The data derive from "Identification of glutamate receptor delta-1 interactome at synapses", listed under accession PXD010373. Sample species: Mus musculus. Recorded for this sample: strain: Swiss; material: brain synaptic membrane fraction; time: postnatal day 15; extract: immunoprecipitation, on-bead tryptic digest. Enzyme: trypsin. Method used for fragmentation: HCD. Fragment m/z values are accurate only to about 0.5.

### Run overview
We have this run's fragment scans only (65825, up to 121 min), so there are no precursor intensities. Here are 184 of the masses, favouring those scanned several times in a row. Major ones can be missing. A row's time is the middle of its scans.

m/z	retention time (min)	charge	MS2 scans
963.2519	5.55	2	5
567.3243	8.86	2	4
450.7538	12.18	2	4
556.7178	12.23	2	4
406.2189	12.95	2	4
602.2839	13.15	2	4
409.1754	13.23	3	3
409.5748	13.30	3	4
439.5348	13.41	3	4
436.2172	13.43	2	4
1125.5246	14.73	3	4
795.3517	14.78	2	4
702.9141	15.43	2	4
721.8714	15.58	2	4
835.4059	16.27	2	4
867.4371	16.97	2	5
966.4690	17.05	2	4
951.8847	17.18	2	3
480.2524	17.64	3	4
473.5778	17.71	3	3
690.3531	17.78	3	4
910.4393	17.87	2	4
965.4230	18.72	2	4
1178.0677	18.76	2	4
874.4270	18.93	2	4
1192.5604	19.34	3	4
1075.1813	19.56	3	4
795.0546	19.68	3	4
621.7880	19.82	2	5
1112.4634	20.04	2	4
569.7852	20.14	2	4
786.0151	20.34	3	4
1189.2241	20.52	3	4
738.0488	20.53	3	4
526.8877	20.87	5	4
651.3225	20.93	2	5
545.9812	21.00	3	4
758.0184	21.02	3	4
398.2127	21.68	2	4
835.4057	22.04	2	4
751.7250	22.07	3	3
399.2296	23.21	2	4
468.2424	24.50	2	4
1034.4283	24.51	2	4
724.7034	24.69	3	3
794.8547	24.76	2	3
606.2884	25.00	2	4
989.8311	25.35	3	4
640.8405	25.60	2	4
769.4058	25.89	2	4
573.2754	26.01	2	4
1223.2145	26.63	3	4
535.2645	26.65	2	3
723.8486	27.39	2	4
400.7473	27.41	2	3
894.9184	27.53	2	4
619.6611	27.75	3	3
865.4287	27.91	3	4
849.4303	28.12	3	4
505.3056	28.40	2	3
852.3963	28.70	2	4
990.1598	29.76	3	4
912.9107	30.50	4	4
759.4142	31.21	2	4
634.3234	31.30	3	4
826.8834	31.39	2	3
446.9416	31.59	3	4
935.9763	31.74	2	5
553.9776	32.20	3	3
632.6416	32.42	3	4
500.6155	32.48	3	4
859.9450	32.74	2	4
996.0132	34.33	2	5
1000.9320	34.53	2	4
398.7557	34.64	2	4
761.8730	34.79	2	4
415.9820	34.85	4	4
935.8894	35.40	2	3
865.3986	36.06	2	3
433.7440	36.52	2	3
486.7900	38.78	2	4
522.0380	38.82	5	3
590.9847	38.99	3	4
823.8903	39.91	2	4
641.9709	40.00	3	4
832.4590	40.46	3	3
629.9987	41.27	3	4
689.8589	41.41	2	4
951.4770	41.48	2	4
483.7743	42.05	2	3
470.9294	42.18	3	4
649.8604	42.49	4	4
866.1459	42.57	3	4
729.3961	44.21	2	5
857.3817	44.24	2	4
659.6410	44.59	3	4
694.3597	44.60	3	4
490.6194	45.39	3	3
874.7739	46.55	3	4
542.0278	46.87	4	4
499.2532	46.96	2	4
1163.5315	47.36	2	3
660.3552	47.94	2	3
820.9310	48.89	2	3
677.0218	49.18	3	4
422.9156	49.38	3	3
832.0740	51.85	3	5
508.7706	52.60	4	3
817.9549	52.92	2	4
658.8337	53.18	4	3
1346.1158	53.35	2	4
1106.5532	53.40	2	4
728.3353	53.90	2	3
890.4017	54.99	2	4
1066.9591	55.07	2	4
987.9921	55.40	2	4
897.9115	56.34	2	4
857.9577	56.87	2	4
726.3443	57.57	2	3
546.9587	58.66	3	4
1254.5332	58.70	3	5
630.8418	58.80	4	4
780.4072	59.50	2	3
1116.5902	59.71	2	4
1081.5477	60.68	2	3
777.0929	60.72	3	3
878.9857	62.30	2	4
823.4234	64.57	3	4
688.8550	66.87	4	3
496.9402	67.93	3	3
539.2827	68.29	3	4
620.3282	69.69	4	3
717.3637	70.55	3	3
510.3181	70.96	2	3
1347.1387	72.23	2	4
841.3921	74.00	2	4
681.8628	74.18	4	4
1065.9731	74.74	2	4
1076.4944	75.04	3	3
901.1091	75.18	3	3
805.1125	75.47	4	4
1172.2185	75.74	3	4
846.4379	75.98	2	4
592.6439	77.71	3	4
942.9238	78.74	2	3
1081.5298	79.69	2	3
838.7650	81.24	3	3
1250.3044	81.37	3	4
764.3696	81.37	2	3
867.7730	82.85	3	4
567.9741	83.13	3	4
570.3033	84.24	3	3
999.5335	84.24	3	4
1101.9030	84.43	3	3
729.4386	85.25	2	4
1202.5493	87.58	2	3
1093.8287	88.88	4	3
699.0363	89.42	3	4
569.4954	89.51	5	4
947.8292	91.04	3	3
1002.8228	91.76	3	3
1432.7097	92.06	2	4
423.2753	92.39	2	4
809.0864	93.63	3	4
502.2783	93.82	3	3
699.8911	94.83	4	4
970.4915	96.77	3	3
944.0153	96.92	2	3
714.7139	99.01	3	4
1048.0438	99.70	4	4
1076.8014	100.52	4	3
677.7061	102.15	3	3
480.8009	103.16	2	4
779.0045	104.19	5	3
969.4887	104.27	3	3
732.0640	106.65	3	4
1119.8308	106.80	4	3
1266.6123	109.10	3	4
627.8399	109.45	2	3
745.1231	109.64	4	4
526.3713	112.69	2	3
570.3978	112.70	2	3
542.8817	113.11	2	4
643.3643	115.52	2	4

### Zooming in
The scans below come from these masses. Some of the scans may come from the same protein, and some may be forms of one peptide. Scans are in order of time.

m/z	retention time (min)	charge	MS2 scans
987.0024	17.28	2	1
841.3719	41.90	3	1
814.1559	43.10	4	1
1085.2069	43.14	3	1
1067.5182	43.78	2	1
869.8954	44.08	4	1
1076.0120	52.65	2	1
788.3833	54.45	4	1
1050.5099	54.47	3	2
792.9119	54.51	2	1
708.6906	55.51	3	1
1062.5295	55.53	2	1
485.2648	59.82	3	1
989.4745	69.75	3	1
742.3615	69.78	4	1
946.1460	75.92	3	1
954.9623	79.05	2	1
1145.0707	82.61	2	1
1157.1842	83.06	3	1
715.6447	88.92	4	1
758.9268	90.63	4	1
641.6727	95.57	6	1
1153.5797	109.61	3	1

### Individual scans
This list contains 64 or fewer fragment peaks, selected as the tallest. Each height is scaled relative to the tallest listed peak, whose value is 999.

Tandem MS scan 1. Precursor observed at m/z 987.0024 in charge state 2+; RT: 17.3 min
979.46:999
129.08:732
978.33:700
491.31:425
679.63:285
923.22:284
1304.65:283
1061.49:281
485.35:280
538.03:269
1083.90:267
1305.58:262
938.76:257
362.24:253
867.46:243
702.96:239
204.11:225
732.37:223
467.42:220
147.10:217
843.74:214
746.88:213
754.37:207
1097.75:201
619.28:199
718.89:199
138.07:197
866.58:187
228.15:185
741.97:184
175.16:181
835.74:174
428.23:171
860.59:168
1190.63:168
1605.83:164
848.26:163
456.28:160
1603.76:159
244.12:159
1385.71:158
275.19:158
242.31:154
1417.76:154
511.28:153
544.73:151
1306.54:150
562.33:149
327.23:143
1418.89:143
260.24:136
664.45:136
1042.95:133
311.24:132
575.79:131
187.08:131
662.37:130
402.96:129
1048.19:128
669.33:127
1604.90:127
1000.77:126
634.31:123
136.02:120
Fragment assignments: y(1) = 147.10, y(2) = 275.19, y(3) = 362.24, y(4) = 491.31, y(5) = 619.28, y(6) = 732.37, y(7) = 860.59, y(9) = 1061.49, y(10) = 1190.63, y(11) = 1304.65, y(12) = 1417.76, y(14) = 1603.76, y(15)^2+ = 866.58, y(16)^2+ = 923.22, b(2) = 129.08, b(3) = 242.31, b(5) = 485.35, b(7) = 669.33, b(14)^2+ = 741.97, parent-H2O^2+ = 978.33, y(11) 13C = 1305.58, y(12) 13C = 1418.89, y(14) 13C = 1604.90
Match: GAIKDALNENSQLQESQK
Confidence in the match: confident
Protein: Melanoma inhibitory activity protein 2 (Mia2, Q91ZV0)

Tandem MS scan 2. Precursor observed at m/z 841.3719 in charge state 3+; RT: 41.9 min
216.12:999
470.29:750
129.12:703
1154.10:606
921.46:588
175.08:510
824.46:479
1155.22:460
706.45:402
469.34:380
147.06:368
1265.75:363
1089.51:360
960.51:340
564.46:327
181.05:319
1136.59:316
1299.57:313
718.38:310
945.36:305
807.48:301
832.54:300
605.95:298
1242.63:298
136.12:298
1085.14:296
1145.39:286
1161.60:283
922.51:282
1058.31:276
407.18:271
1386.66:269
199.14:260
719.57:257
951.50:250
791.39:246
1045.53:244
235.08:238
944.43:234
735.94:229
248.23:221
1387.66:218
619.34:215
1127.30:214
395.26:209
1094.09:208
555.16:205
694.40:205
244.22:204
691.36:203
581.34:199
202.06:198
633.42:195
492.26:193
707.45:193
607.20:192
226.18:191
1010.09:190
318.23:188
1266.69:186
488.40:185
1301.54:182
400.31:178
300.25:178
Fragment assignments: y(1) = 147.06, y(2) = 248.23, y(3) = 395.26, y(8) = 944.43, y(9) = 1058.31, y(10) = 1145.39, y(11) = 1242.63, y(12) = 1299.57, y(13) = 1386.66, y(17)^2+ = 945.36, y(18)^2+ = 1010.09, y(21)^2+ = 1154.10, b(2) = 216.12, b(6) = 633.42, b(10) = 1136.59, y(1)-H2O = 129.12, y(4)-H2O = 492.26, b(2)-NH3 = 199.14, b(16)-H2O^2+ = 824.46, y(13) 13C = 1387.66
Match: SQSNSEDFKLSGPSNSSMEDFTK
Confidence in the match: confident
Protein: RAS protein activator like 2 (Rasal2, E9PW37)

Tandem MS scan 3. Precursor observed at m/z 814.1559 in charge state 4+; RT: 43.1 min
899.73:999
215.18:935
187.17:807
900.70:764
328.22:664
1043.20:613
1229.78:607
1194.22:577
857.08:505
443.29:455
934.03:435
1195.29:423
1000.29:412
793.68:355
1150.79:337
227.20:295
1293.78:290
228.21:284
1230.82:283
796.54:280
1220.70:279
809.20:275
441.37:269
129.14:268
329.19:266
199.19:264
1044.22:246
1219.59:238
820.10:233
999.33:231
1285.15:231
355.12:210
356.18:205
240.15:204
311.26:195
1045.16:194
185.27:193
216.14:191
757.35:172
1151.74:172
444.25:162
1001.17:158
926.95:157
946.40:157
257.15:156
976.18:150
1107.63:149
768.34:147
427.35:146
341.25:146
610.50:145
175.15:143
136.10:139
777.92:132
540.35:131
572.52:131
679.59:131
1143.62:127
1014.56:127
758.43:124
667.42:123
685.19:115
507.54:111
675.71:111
Fragment assignments: y(1) = 175.15, y(4) = 443.29, y(7) = 757.35, y(9) = 1014.56, y(10) = 1143.62, y(10)^2+ = 572.52, y(16)^2+ = 934.03, y(18)^2+ = 1043.20, y(20)^2+ = 1150.79, y(21)^2+ = 1194.22, y(22)^2+ = 1229.78, y(22)^3+ = 820.10, y(23)^2+ = 1293.78, y(26)^3+ = 976.18, b(2) = 215.18, b(3) = 328.22, b(4) = 441.37, b(5) = 540.35, b(7) = 796.54, y(22)-H2O^2+ = 1220.70, a(2) = 187.17, imm(Y) = 136.10, y(4) 13C = 444.25
Match: TLLLVQQASSQSMTYSEKDEKENSLPNGR
Confidence in the match: confident
Protein: RAS protein activator like 2 (Rasal2, E9PW37)

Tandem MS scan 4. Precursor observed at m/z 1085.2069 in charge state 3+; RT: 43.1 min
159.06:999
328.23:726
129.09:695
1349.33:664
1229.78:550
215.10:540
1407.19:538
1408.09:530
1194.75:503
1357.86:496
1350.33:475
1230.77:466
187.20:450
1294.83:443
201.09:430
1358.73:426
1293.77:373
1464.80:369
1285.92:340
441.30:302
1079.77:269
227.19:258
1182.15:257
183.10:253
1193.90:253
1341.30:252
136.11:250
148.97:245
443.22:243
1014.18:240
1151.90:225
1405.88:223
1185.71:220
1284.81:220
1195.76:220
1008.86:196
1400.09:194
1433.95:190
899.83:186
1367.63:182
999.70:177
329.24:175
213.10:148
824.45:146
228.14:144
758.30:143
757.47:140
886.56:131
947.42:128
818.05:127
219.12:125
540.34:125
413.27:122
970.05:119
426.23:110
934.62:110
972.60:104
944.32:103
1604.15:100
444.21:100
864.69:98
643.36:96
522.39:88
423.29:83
The same neutral mass as scan 3, in a different charge state and at about the same time. Shared peaks include scan 3's b(3), b(4), b(5), y(4), y(7), y(21)^2+, y(22)^2+ and y(23)^2+.
Fragment assignments: y(4) = 443.22, y(6) = 643.36, y(7) = 757.47, y(8) = 886.56, y(13)^2+ = 758.30, y(17)^2+ = 999.70, y(21)^2+ = 1193.90, y(22)^2+ = 1229.78, y(23)^2+ = 1293.77, y(24)^2+ = 1357.86, y(25)^2+ = 1407.19, b(2) = 215.10, b(3) = 328.23, b(4) = 441.30, b(5) = 540.34, b(17)^2+ = 934.62, y(4)-NH3 = 426.23, y(23)-H2O^2+ = 1284.81, b(4)-H2O = 423.29, b(5)-H2O = 522.39, a(2) = 187.20, a(4) = 413.27, y(27)^3+ or y(9) = 1014.18, imm(Y) = 136.11, y(4) 13C = 444.21
Match: TLLLVQQASSQSMTYSEKDEKENSLPNGR
Confidence in the match: confident
Protein: RAS protein activator like 2 (Rasal2, E9PW37)

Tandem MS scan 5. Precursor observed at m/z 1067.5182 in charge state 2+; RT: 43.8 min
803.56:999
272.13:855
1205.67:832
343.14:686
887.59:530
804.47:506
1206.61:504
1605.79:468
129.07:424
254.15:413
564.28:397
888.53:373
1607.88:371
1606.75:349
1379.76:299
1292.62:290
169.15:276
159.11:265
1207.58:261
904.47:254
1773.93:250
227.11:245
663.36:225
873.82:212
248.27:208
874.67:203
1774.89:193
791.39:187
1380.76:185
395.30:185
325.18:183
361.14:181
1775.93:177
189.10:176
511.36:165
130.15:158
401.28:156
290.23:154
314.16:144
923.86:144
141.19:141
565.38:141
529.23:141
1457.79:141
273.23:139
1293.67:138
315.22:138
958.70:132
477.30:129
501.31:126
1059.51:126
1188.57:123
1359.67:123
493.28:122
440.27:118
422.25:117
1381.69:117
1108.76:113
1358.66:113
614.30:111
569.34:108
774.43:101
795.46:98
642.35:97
Fragment assignments: y(2) = 248.27, y(4) = 477.30, y(5) = 564.28, y(6) = 663.36, y(7) = 791.39, y(8) = 904.47, y(11) = 1205.67, y(12) = 1292.62, y(13) = 1379.76, y(15) = 1605.79, y(15)^2+ = 803.56, y(17) = 1773.93, y(17)^2+ = 887.59, b(2) = 189.10, b(3) = 290.23, b(4) = 361.14, b(6) = 529.23, y(1)-H2O = 129.07, y(7)-NH3 = 774.43, y(11)-NH3 = 1188.57, b(3)-H2O = 272.13, b(4)-H2O = 343.14, b(5)-H2O = 440.27, b(6)-H2O = 511.36, a(6) = 501.31, y(5) 13C = 565.38, y(11) 13C = 1206.61, y(12) 13C = 1293.67, y(13) 13C = 1380.76, y(15) 13C = 1606.75, y(17) 13C = 1774.89
Match: STTAPAPESSPGFLQVSNDTK
Confidence in the match: confident
Protein: Kinase non-catalytic C-lobe domain-containing protein 1 (Kndc1, Q0KK55)

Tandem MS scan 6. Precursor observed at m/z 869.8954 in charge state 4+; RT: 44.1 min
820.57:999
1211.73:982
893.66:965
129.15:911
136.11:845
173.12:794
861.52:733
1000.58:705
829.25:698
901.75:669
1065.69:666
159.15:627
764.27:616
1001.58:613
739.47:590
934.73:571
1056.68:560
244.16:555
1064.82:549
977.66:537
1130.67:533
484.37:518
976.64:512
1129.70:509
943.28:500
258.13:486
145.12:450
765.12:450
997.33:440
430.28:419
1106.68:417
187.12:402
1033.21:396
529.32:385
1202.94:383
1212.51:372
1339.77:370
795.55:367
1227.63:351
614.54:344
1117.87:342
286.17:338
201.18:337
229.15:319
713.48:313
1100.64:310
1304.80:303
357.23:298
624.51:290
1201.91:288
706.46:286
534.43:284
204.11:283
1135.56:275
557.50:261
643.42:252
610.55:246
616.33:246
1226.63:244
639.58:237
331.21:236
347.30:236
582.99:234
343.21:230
Fragment assignments: y(3) = 347.30, y(4) = 484.37, y(15)^2+ = 893.66, y(16)^2+ = 943.28, y(17)^2+ = 1000.58, y(18)^2+ = 1064.82, y(19)^2+ = 1129.70, b(2) = 173.12, b(3) = 244.16, b(4) = 430.28, b(5) = 529.32, y(1)-H2O = 129.15, b(6)-H2O = 624.51, a(2) = 145.12, b(21)-H2O^2+ or y(20)-H2O^2+ = 1201.91, imm(Y) = 136.11, imm(W) = 159.15
Match: TAAWVLNNGQYEEDVEETEQNQDEAKHAEK at M+1
Confidence in the match: fairly confident
Protein: RAS protein activator like 2 (Rasal2, E9PW37)

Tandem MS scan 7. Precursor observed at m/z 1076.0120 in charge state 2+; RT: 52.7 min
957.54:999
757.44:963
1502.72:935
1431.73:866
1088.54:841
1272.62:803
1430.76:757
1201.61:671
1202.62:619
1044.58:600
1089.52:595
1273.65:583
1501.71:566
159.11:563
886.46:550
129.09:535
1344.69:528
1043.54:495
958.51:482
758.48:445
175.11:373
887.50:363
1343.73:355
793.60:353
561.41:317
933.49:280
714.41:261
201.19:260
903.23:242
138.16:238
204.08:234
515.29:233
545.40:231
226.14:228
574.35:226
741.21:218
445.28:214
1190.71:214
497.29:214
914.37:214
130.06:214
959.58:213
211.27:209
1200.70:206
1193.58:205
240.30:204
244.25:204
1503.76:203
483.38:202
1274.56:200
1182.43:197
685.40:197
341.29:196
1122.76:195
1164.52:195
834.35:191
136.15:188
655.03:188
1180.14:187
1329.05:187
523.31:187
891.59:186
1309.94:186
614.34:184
Fragment assignments: y(1) = 175.11, y(5) = 561.41, y(7) = 757.44, y(8) = 886.46, y(9) = 957.54, y(10) = 1088.54, y(11) = 1201.61, y(12) = 1272.62, y(13) = 1343.73, y(14) = 1430.76, y(15) = 1501.71, y(2)-H2O = 244.25, a(6) = 523.31, y(7) 13C = 758.48, y(8) 13C = 887.50, y(9) 13C = 958.51, y(10) 13C = 1089.52, y(11) 13C = 1202.62, y(12) 13C = 1273.65
Match: STGSMSVASAALMAEPVQNGSR
Confidence in the match: confident
Protein: RAS protein activator like 2 (Rasal2, E9PW37)

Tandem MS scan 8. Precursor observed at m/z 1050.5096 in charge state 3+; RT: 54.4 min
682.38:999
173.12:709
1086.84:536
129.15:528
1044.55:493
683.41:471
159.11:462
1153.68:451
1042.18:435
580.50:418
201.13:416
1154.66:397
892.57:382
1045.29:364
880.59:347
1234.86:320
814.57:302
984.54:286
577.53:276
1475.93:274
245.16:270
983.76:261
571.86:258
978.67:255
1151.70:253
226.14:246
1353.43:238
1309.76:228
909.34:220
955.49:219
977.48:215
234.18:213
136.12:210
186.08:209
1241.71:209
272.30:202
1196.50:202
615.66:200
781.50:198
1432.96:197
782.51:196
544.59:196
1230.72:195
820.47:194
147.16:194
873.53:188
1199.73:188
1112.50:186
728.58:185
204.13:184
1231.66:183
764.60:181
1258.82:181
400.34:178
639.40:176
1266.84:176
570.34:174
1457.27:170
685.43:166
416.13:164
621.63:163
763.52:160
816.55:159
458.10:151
Fragment assignments: y(1) = 147.16, y(2) = 234.18, y(6) = 682.38, y(7) = 781.50, y(8) = 909.34, y(10) = 1153.68, y(10)^2+ = 577.53, y(13)^2+ = 728.58, y(15)^2+ = 814.57, y(20)^2+ = 1086.84, y(23)^2+ = 1258.82, b(2) = 201.13, b(10) = 978.67, b(19)^2+ = 955.49, b(24)^2+ = 1234.86, y(1)-H2O = 129.15, y(7)-H2O = 763.52, a(2) = 173.12, parent-H2O^3+ = 1044.55, y(6) 13C = 683.41, y(10) 13C = 1154.66
Match: SISGTSTSEKPNSMDTANTSPFKVPGFFSK
Confidence in the match: fairly confident
Protein: RAS protein activator like 2 (Rasal2, E9PW37)

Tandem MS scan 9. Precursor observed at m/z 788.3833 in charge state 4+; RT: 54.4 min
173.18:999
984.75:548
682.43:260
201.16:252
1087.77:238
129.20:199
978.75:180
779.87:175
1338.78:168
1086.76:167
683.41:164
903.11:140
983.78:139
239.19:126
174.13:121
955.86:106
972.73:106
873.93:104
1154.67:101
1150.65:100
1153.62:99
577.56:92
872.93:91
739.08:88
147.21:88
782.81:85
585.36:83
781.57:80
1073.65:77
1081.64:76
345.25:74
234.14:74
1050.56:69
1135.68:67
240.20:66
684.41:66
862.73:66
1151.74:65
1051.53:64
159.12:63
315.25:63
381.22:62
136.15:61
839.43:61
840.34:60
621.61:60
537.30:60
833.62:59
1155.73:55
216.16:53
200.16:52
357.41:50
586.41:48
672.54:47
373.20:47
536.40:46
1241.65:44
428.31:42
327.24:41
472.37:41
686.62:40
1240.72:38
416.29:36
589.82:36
Fragment assignments: y(1) = 147.21, y(2) = 234.14, y(3) = 381.22, y(5) = 585.36, y(6) = 682.43, y(7) = 781.57, y(10) = 1153.62, y(10)^2+ = 577.56, y(11) = 1240.72, y(20)^2+ = 1086.76, y(21)^2+ = 1150.65, b(2) = 201.16, b(4) = 345.25, b(19)^2+ = 955.86, y(1)-H2O = 129.20, y(2)-H2O = 216.16, y(10)-H2O = 1135.68, b(4)-H2O = 327.24, b(5)-H2O = 428.31, a(2) = 173.18
Match: SISGTSTSEKPNSMDTANTSPFKVPGFFSK at M+1
Confidence in the match: fairly confident
Protein: RAS protein activator like 2 (Rasal2, E9PW37)

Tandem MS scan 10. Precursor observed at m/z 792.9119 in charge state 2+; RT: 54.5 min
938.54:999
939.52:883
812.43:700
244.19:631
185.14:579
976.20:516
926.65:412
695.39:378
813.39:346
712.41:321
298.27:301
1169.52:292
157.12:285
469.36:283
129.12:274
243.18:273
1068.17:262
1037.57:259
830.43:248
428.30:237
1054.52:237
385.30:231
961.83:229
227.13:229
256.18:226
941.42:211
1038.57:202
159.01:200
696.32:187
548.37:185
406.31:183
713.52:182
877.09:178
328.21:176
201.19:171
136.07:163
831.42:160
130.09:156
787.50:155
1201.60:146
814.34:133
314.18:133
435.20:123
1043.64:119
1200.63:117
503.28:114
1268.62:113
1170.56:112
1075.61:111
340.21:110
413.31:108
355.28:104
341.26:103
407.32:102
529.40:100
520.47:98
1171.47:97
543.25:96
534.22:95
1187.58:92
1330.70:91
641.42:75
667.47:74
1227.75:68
Fragment assignments: y(2) = 244.19, y(6) = 712.41, y(8) = 938.54, y(9) = 1037.57, y(10) = 1200.63, b(3) = 256.18, b(4) = 385.30, b(5) = 548.37, y(1)-H2O = 129.12, y(2)-NH3 = 227.13, y(3)-H2O = 355.28, y(6)-NH3 = 695.39, imm(Y) = 136.07, y(6)-NH3 13C = 696.32, y(6) 13C = 713.52, y(9) 13C = 1038.57
Match: AALEYVPEPELEPK
Confidence in the match: fairly confident
Protein: Kinase non-catalytic C-lobe domain-containing protein 1 (Kndc1, Q0KK55)

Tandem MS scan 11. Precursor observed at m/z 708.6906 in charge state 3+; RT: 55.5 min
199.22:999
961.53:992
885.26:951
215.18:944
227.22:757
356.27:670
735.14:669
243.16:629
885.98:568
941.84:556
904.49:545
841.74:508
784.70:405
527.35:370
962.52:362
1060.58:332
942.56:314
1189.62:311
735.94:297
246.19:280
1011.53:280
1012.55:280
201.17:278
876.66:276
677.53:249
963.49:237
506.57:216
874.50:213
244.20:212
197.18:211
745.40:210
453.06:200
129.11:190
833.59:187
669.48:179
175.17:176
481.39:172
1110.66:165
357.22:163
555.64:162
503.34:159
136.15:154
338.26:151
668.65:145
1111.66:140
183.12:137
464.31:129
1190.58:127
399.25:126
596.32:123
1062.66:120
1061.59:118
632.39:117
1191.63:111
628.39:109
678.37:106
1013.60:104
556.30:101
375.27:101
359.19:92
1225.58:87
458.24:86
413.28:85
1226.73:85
Fragment assignments: y(1) = 175.17, y(2) = 246.19, y(3) = 375.27, y(4) = 503.34, y(5) = 632.39, y(6) = 745.40, y(7) = 874.50, y(8) = 1011.53, y(8)^2+ = 506.57, y(9) = 1110.66, y(10) = 1225.58, y(11)^2+ = 677.53, y(12)^2+ = 735.14, y(13)^2+ = 784.70, y(14)^2+ = 841.74, y(15)^2+ = 885.26, y(16)^2+ = 941.84, b(2) = 243.16, b(3) = 356.27, b(3)-H2O = 338.26, a(2) = 215.18, a(6) or y(16)^3+ = 628.39, b(3) 13C = 357.22, y(9) 13C = 1111.66
Match: ELLSNVDQDVHELEKEAR
Confidence in the match: confident
Protein: Rho guanine nucleotide exchange factor 2 (Arhgef2, Q60875)

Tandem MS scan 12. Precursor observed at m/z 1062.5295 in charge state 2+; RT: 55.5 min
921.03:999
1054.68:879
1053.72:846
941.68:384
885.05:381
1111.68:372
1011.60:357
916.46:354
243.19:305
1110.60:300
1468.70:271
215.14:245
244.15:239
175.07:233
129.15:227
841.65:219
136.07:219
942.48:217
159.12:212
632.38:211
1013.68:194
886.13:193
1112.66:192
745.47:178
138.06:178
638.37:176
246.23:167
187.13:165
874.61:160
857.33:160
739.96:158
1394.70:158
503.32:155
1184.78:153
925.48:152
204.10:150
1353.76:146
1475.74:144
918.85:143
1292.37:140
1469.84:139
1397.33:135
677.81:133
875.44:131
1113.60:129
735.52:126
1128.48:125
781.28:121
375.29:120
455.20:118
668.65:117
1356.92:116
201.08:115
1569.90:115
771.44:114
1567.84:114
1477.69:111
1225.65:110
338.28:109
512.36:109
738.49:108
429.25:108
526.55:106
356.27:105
Same neutral mass as scan 11, in a different charge state and at about the same time. The peaks in common include scan 11's y(6), y(7), y(8), y(9), y(10), y(14)^2+, y(15)^2+ and y(16)^2+.
Fragment assignments: y(1) = 175.07, y(2) = 246.23, y(3) = 375.29, y(4) = 503.32, y(5) = 632.38, y(6) = 745.47, y(7) = 874.61, y(8) = 1011.60, y(9) = 1110.60, y(10) = 1225.65, y(11) = 1353.76, y(12) = 1468.70, y(13) = 1567.84, y(14)^2+ = 841.65, y(15)^2+ = 885.05, y(16)^2+ = 941.68, b(2) = 243.19, b(3) = 356.27, b(7) = 771.44, b(10) = 1113.60, b(3)-H2O = 338.28, b(6)-H2O = 638.37, b(13)-NH3 = 1475.74, a(2) = 215.14, parent-H2O^2+ = 1053.72, y(12) 13C = 1469.84
Match: ELLSNVDQDVHELEKEAR
Confidence in the match: confident
Protein: Rho guanine nucleotide exchange factor 2 (Arhgef2, Q60875)

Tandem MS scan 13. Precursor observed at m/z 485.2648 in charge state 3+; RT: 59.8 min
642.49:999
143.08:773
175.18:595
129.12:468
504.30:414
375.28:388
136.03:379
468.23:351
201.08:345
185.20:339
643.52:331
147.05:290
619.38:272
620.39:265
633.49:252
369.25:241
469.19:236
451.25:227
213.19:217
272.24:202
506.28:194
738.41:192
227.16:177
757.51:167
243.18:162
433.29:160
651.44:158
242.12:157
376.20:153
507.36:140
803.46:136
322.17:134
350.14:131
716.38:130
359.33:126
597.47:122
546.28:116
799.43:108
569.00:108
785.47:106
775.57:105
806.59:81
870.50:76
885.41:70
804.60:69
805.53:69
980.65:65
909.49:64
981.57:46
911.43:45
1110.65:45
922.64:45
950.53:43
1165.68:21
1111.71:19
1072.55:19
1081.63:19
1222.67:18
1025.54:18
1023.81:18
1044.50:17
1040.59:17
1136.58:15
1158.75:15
Fragment assignments: y(1) = 175.18, y(3) = 375.28, y(4) = 504.30, y(5) = 651.44, y(6) = 738.41, y(8) = 980.65, y(9) = 1136.58, y(9)^2+ = 569.00, y(10)^2+ = 642.49, b(6) = 716.38, b(7) = 803.46, b(8) = 950.53, b(7)-H2O = 785.47, a(2) = 143.08, y(10)-H2O^2+ or y(5)-H2O = 633.49, b(7) 13C = 804.60, y(8) 13C = 981.57
Match: GLFRLESFESLR
Confidence in the match: confident
Protein: Rho guanine nucleotide exchange factor 2 (Arhgef2, Q60875)

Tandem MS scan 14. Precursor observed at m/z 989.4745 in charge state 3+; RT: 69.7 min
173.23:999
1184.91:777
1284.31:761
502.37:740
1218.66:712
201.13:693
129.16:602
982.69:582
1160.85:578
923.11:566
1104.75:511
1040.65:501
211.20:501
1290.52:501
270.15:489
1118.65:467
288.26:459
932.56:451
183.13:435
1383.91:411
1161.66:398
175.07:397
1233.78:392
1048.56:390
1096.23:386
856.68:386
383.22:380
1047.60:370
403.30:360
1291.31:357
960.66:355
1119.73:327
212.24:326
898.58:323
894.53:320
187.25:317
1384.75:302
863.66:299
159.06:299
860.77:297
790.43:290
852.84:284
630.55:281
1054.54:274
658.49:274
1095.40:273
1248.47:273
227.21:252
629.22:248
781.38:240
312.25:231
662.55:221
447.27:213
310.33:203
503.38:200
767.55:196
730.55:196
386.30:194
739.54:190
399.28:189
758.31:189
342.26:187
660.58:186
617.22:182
Fragment assignments: y(1) = 175.07, y(3) = 403.30, y(4) = 502.37, y(6) = 730.55, y(9) = 1047.60, y(10) = 1118.65, y(16)^2+ = 863.66, y(18)^2+ = 982.69, y(21)^2+ = 1160.85, y(25)^2+ = 1383.91, b(2) = 201.13, b(3) = 288.26, b(16)^2+ = 856.68, y(3)-NH3 = 386.30, b(6)-H2O = 629.22, a(2) = 173.23, y(5) or b(17)^3+ = 617.22, y(8) or b(18)^2+ = 960.66, y(4) 13C = 503.38, y(10) 13C = 1119.73
Match: SISLMDLQDTHAAQAEHASVMLDVPMR
Confidence in the match: confident
Protein: RAS protein activator like 2 (Rasal2, E9PW37)

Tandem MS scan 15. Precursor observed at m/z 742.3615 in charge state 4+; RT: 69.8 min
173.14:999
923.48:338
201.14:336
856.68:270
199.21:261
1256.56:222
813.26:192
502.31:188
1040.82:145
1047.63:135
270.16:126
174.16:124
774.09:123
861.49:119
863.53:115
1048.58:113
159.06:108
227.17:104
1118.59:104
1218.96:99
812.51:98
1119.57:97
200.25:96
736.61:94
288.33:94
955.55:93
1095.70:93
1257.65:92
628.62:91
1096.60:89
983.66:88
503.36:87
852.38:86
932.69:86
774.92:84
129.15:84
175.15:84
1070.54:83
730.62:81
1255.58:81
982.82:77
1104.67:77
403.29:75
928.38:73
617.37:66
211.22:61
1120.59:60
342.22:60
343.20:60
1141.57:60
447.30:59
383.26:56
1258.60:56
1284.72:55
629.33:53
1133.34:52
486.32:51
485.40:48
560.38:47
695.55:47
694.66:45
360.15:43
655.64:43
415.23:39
Same neutral mass as scan 14, at another charge and at about the same time. The peaks in common include that scan's b(16)^2+, y(1), y(3), y(4), y(9), y(10), y(16)^2+ and y(18)^2+.
Fragment assignments: y(1) = 175.15, y(3) = 403.29, y(4) = 502.31, y(5) = 617.37, y(7) = 861.49, y(9) = 1047.63, y(10) = 1118.59, y(11) = 1255.58, y(11)^2+ = 628.62, y(16)^2+ = 863.53, y(18)^2+ = 982.82, y(18)^3+ = 655.64, y(20)^3+ = 736.61, y(21)^3+ = 774.09, y(22)^3+ = 812.51, b(2) = 201.14, b(16)^2+ = 856.68, b(3)-H2O = 270.16, b(4)-H2O = 383.26, b(6)-H2O = 629.33, a(2) = 173.14, a(12) = 1284.72, b(3) or y(2)-H2O = 288.33, y(9) 13C = 1048.58
Match: SISLMDLQDTHAAQAEHASVMLDVPMR
Confidence in the match: confident
Protein: RAS protein activator like 2 (Rasal2, E9PW37)

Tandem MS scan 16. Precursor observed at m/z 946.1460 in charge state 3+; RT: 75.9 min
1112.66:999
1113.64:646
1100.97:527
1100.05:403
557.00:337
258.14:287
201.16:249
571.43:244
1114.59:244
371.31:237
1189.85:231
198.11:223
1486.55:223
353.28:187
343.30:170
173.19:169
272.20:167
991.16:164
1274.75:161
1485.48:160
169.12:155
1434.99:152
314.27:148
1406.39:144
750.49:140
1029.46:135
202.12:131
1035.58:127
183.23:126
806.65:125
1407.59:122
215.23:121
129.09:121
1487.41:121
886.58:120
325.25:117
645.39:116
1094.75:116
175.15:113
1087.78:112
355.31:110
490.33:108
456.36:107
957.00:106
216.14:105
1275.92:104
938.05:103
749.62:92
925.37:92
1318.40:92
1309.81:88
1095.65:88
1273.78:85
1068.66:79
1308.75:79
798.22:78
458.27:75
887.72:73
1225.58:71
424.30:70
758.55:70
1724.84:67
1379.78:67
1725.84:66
Fragment assignments: y(1) = 175.15, y(6) = 645.39, y(7) = 758.55, y(8) = 886.58, y(10) = 1112.66, y(10)^2+ = 557.00, y(21)^2+ = 1189.85, y(23)^2+ = 1274.75, y(24)^2+ = 1318.40, b(15)^2+ = 806.65, b(16) = 1724.84, y(4)-H2O = 456.36, b(3)-NH3 = 272.20, y(19)^2+ or b(20)-H2O^2+ = 1087.78, y(8) 13C = 887.72, y(10) 13C = 1113.64, b(16) 13C = 1725.84
Match: NSSGLGFSFSREDNLIPEQINGSIVR
Confidence in the match: fairly confident
Protein: Tyrosine-protein phosphatase non-receptor type 13 (Ptpn13, Q64512)

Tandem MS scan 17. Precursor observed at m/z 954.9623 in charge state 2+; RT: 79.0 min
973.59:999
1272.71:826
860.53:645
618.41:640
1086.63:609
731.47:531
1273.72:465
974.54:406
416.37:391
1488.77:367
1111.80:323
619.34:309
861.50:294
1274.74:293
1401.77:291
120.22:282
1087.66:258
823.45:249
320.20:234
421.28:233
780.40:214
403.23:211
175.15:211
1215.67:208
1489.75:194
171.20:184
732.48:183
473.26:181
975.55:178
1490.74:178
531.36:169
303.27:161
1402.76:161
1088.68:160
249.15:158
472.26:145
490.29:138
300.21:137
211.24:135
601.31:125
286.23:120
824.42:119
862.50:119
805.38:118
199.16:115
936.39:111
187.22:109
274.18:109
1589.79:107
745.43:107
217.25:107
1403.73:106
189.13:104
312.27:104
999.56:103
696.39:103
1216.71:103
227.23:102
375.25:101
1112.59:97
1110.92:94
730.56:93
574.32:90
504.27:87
Fragment assignments: y(1) = 175.15, y(2) = 303.27, y(3) = 416.37, y(4) = 531.36, y(5) = 618.41, y(6) = 731.47, y(7) = 860.53, y(8) = 973.59, y(9) = 1086.63, y(10) = 1215.67, y(11) = 1272.71, y(12) = 1401.77, y(13) = 1488.77, y(14) = 1589.79, b(3) = 320.20, b(4) = 421.28, b(8) = 823.45, b(9) = 936.39, y(2)-NH3 = 286.23, y(5)-NH3 = 601.31, b(4)-H2O = 403.23, b(5)-H2O = 490.29, b(8)-H2O = 805.38, imm(F) = 120.22, y(5) 13C = 619.34, y(6) 13C = 732.48, b(8) 13C = 824.42, y(7) 13C = 861.50, y(8) 13C = 974.54, y(9) 13C = 1087.66, y(10) 13C = 1216.71, y(11) 13C = 1273.72, y(12) 13C = 1402.76, y(13) 13C = 1489.75
Match: DGFTSEGEILEISDIQR
Confidence in the match: confident
Protein: IgLON family member 5 (Iglon5, Q8HW98)

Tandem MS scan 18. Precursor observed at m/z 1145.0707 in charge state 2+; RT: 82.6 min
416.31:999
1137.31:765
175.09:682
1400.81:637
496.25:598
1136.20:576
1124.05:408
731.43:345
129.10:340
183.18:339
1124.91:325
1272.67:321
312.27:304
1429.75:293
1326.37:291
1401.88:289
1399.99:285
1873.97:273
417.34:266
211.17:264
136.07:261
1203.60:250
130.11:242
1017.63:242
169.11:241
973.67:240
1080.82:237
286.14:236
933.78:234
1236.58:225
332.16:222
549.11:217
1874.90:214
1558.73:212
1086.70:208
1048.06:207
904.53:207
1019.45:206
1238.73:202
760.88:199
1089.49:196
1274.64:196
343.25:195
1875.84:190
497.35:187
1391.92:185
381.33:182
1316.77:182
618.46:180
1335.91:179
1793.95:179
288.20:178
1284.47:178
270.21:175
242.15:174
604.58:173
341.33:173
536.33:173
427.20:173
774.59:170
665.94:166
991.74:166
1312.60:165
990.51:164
Against scan 17, this peptide measures about 380.22 Da heavier. Recurring here: that scan's y(1), y(3), y(5), y(6), y(8), y(9) and y(11). Moved by the same mass: that scan's b(8) to 1203.60 (b(11) here), b(9) to 1316.77 (b(12) here).
Fragment assignments: y(1) = 175.09, y(3) = 416.31, y(5) = 618.46, y(6) = 731.43, y(8) = 973.67, y(9) = 1086.70, y(11) = 1272.67, y(16) = 1793.95, b(3) = 381.33, b(4) = 496.25, b(9) = 1017.63, b(11) = 1203.60, b(12) = 1316.77, b(13) = 1429.75, b(14) = 1558.73, b(17) = 1873.97, y(2)-NH3 = 286.14, y(19)-H2O^2+ = 1080.82, b(5)-NH3 = 536.33, parent-H2O^2+ = 1136.20, y(3) 13C = 417.34, b(4) 13C = 497.35, b(17) 13C = 1874.90
Match: [-17.0265]-QLRDGFTSEGEILEISDIQR
Confidence in the match: confident
Protein: IgLON family member 5 (Iglon5, Q8HW98)

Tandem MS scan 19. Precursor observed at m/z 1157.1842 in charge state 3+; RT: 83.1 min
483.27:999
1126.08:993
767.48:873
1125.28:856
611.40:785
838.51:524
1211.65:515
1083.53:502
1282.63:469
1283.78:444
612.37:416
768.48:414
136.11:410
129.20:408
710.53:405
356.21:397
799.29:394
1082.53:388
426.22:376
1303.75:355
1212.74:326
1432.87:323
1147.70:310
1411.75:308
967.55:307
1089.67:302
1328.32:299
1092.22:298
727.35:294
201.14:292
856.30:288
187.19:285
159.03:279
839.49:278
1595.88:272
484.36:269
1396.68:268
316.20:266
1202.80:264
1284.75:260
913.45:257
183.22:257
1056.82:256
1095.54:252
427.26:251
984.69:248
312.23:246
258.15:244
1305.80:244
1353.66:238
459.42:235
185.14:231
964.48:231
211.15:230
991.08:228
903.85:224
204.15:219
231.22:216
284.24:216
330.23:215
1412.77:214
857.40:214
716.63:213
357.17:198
Fragment assignments: y(4) = 426.22, y(5) = 483.27, y(6) = 611.40, y(7) = 710.53, y(8) = 767.48, y(9) = 838.51, y(10) = 967.55, y(11) = 1082.53, y(12) = 1211.65, y(13) = 1282.63, y(14) = 1411.75, b(2) = 258.15, b(6) = 799.29, b(7) = 856.30, b(8) = 913.45, y(3)-NH3 = 312.23, imm(Y) = 136.11, imm(W) = 159.03, y(6) 13C = 612.37, y(8) 13C = 768.48, y(9) 13C = 839.49, y(12) 13C = 1212.74, y(13) 13C = 1283.78, y(14) 13C = 1412.77
Match: AWPEEWGGPGEQAEELAGYEAEDEAGVQGPGPR at M+1
Confidence in the match: confident
Protein: Junctophilin-4 (Jph4, Q80WT0)

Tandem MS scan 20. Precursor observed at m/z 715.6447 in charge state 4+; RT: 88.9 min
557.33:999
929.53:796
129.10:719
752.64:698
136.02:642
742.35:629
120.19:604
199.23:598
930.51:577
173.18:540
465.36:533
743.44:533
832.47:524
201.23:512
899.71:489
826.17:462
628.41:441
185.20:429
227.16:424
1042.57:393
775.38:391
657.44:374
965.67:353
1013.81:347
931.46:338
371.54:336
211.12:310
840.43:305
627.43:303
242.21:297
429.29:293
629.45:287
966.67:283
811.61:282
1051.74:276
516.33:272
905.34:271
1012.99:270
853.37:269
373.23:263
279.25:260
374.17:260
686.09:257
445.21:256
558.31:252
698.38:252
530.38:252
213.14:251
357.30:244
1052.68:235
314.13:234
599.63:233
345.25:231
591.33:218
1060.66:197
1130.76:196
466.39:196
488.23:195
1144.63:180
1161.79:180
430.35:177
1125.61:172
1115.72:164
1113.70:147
Fragment assignments: y(5) = 557.33, y(5)^2+ = 279.25, y(6) = 628.41, y(7) = 775.38, y(8) = 832.47, y(9) = 929.53, y(9)^2+ = 465.36, y(10) = 1060.66, y(18)^2+ = 1051.74, b(2) = 242.21, b(6) = 657.44, b(8) = 853.37, b(11)^2+ = 627.43, b(13)^2+ = 752.64, b(14)^2+ = 826.17, b(15)^2+ = 899.71, b(17)^2+ = 1013.81, b(19)^2+ = 1115.72, imm(F) = 120.19, y(5) 13C = 558.31, y(9) 13C = 930.51
Match: KLAVNMVPFPRLHFFMPGFAPLTAR at M+2
Confidence in the match: confident
Protein: Tubulin beta-3 chain (Tubb3, Q9ERD7) (or a close relative)

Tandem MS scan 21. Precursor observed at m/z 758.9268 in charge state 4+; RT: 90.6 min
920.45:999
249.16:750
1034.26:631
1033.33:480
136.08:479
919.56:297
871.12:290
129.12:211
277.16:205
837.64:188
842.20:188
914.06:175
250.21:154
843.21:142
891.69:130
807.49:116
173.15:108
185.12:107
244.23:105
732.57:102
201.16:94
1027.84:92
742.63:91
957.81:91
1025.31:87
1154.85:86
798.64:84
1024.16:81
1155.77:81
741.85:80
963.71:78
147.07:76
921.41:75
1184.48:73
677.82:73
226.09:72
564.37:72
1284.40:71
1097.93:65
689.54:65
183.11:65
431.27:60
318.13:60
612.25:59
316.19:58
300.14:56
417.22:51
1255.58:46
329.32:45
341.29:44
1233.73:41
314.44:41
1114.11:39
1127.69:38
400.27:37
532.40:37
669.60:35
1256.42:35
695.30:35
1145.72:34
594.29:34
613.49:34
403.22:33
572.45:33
Fragment assignments: y(1) = 147.07, y(10) = 1127.69, y(10)^2+ = 564.37, y(13)^2+ = 741.85, y(14)^2+ = 798.64, y(15)^2+ = 842.20, y(16)^2+ = 891.69, y(19)^2+ = 1033.33, y(21)^2+ = 1154.85, y(25)^3+ = 919.56, b(2) = 277.16, b(5) = 612.25, y(1)-H2O = 129.12, y(2)-NH3 = 201.16, y(19)-H2O^2+ = 1024.16, y(21)-H2O^2+ = 1145.72, b(5)-H2O = 594.29, b(11)-H2O = 1233.73, a(2) = 249.16, imm(Y) = 136.08
Match: YIFTSLDKPSVVSLQNLIVRDIANQAK
Confidence in the match: fairly confident
Protein: Rho guanine nucleotide exchange factor 2 (Arhgef2, Q60875)

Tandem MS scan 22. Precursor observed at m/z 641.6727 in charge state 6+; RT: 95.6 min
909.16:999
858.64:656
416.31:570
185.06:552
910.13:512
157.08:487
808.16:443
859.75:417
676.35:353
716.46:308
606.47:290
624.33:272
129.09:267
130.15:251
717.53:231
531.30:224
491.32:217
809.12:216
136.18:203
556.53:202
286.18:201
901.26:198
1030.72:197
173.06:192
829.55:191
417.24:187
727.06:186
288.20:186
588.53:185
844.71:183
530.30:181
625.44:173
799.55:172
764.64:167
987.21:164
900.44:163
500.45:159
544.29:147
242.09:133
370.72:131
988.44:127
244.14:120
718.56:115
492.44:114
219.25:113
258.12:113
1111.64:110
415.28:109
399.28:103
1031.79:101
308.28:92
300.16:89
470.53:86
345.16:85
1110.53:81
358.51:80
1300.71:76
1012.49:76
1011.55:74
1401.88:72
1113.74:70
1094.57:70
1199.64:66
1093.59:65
Fragment assignments: y(3) = 416.31, y(4) = 531.30, y(6) = 716.46, y(7) = 829.55, y(7)^2+ = 415.28, y(10) = 1111.64, y(10)^2+ = 556.53, y(13)^2+ = 764.64, y(14)^2+ = 808.16, y(15)^2+ = 858.64, y(16)^2+ = 909.16, y(18)^2+ = 987.21, y(19)^2+ = 1030.72, b(2) = 185.06, b(3) = 286.18, y(1)-H2O = 129.09, y(3)-NH3 = 399.28, y(10)-H2O = 1093.59, y(10)-NH3 = 1094.57, a(2) = 157.08, a(3) = 258.12, a(7) = 676.35, imm(Y) = 136.18, y(3) 13C = 417.24
Match: LATPTYGDLNHLVSATMSGVTTSLRFPGQLNADLRK
Confidence in the match: fairly confident
Protein: Tubulin beta-3 chain (Tubb3, Q9ERD7)

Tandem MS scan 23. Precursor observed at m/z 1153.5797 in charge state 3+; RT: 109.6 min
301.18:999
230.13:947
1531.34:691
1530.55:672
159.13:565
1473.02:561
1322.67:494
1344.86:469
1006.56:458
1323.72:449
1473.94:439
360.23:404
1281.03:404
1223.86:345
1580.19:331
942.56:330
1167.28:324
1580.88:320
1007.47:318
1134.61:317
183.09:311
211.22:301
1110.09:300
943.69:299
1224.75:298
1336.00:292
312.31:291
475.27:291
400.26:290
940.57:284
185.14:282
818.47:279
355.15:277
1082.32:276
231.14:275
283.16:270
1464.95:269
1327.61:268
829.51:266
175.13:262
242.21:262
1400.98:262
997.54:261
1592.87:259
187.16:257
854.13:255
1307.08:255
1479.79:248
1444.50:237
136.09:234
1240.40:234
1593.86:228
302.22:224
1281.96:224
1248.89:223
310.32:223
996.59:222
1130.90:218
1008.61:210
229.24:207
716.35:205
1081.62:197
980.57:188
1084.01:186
Fragment assignments: y(1) = 175.13, y(3) = 360.23, y(4) = 475.27, y(7) = 818.47, y(9) = 1006.56, y(10) = 1134.61, y(12) = 1322.67, y(15) = 1592.87, y(21)^2+ = 1167.28, y(22)^2+ = 1223.86, y(23)^3+ = 854.13, y(25)^2+ = 1400.98, y(26)^2+ = 1444.50, y(27)^2+ = 1473.02, y(28)^2+ = 1530.55, y(29)^2+ = 1580.19, b(2) = 159.13, b(3) = 230.13, b(4) = 301.18, b(5) = 400.26, b(4)-H2O = 283.16, y(18)^2+ or b(11)-NH3 = 996.59, imm(Y) = 136.09, y(9) 13C = 1007.47, y(12) 13C = 1323.72, y(15) 13C = 1593.86
Match: SAAAVDGSLQLLDIIHYVNGVSTQGMTLEDANR
Confidence in the match: confident
Protein: Tyrosine-protein phosphatase non-receptor type 13 (Ptpn13, Q64512)

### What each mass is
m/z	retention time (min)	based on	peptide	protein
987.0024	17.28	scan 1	GAIKDALNENSQLQESQK	Mia2
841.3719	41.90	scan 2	SQSNSEDFKLSGPSNSSMEDFTK	Rasal2
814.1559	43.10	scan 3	TLLLVQQASSQSMTYSEKDEKENSLPNGR	Rasal2
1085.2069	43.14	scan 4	TLLLVQQASSQSMTYSEKDEKENSLPNGR	Rasal2
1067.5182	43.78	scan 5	STTAPAPESSPGFLQVSNDTK	Kndc1
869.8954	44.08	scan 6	TAAWVLNNGQYEEDVEETEQNQDEAKHAEK at M+1	Rasal2
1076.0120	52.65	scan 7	STGSMSVASAALMAEPVQNGSR	Rasal2
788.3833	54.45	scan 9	SISGTSTSEKPNSMDTANTSPFKVPGFFSK at M+1	Rasal2
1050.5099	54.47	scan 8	SISGTSTSEKPNSMDTANTSPFKVPGFFSK	Rasal2
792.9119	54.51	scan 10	AALEYVPEPELEPK	Kndc1
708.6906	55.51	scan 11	ELLSNVDQDVHELEKEAR	Arhgef2
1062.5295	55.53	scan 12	ELLSNVDQDVHELEKEAR	Arhgef2
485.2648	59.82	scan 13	GLFRLESFESLR	Arhgef2
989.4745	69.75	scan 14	SISLMDLQDTHAAQAEHASVMLDVPMR	Rasal2
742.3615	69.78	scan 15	SISLMDLQDTHAAQAEHASVMLDVPMR	Rasal2
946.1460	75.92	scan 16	NSSGLGFSFSREDNLIPEQINGSIVR	Ptpn13
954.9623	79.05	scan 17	DGFTSEGEILEISDIQR	Iglon5
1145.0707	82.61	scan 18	[-17.0265]-QLRDGFTSEGEILEISDIQR	Iglon5
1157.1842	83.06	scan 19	AWPEEWGGPGEQAEELAGYEAEDEAGVQGPGPR at M+1	Jph4
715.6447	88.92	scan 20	KLAVNMVPFPRLHFFMPGFAPLTAR at M+2	Tubb3 (or a close relative)
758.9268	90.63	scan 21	YIFTSLDKPSVVSLQNLIVRDIANQAK	Arhgef2
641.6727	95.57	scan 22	LATPTYGDLNHLVSATMSGVTTSLRFPGQLNADLRK	Tubb3
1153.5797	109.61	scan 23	SAAAVDGSLQLLDIIHYVNGVSTQGMTLEDANR	Ptpn13

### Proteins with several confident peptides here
- Scans 2, 3, 4, 6, 7, 8, 9, 14 and 15: 6 peptides of RAS protein activator like 2 (Rasal2, E9PW37). These scans cover residues 163-192, 824-879, 961-983, 1043-1064 and 1106-1135 of its 1286 residues.
- Scans 5 and 10: 2 peptides of Kinase non-catalytic C-lobe domain-containing protein 1 (Kndc1, Q0KK55). These scans cover residues 132-145 and 637-657 of its 1742 residues.
- Scans 11, 12, 13 and 21: 3 peptides of Rho guanine nucleotide exchange factor 2 (Arhgef2, Q60875). These scans cover residues 425-442, 511-537 and 640-651 of its 985 residues.
- Scans 16 and 23: 2 peptides of Tyrosine-protein phosphatase non-receptor type 13 (Ptpn13, Q64512). These scans cover residues 1497-1522 and 1893-1925 of its 2453 residues.
- Scans 17 and 18: 2 peptides of IgLON family member 5 (Iglon5, Q8HW98). These scans cover residues 168-187 of its 336 residues.
- Scans 20 and 22: 2 peptides of Tubulin beta-3 chain (Tubb3, Q9ERD7). These scans cover residues 217-276 of its 450 residues. 1 of the peptides could also come from a close relative.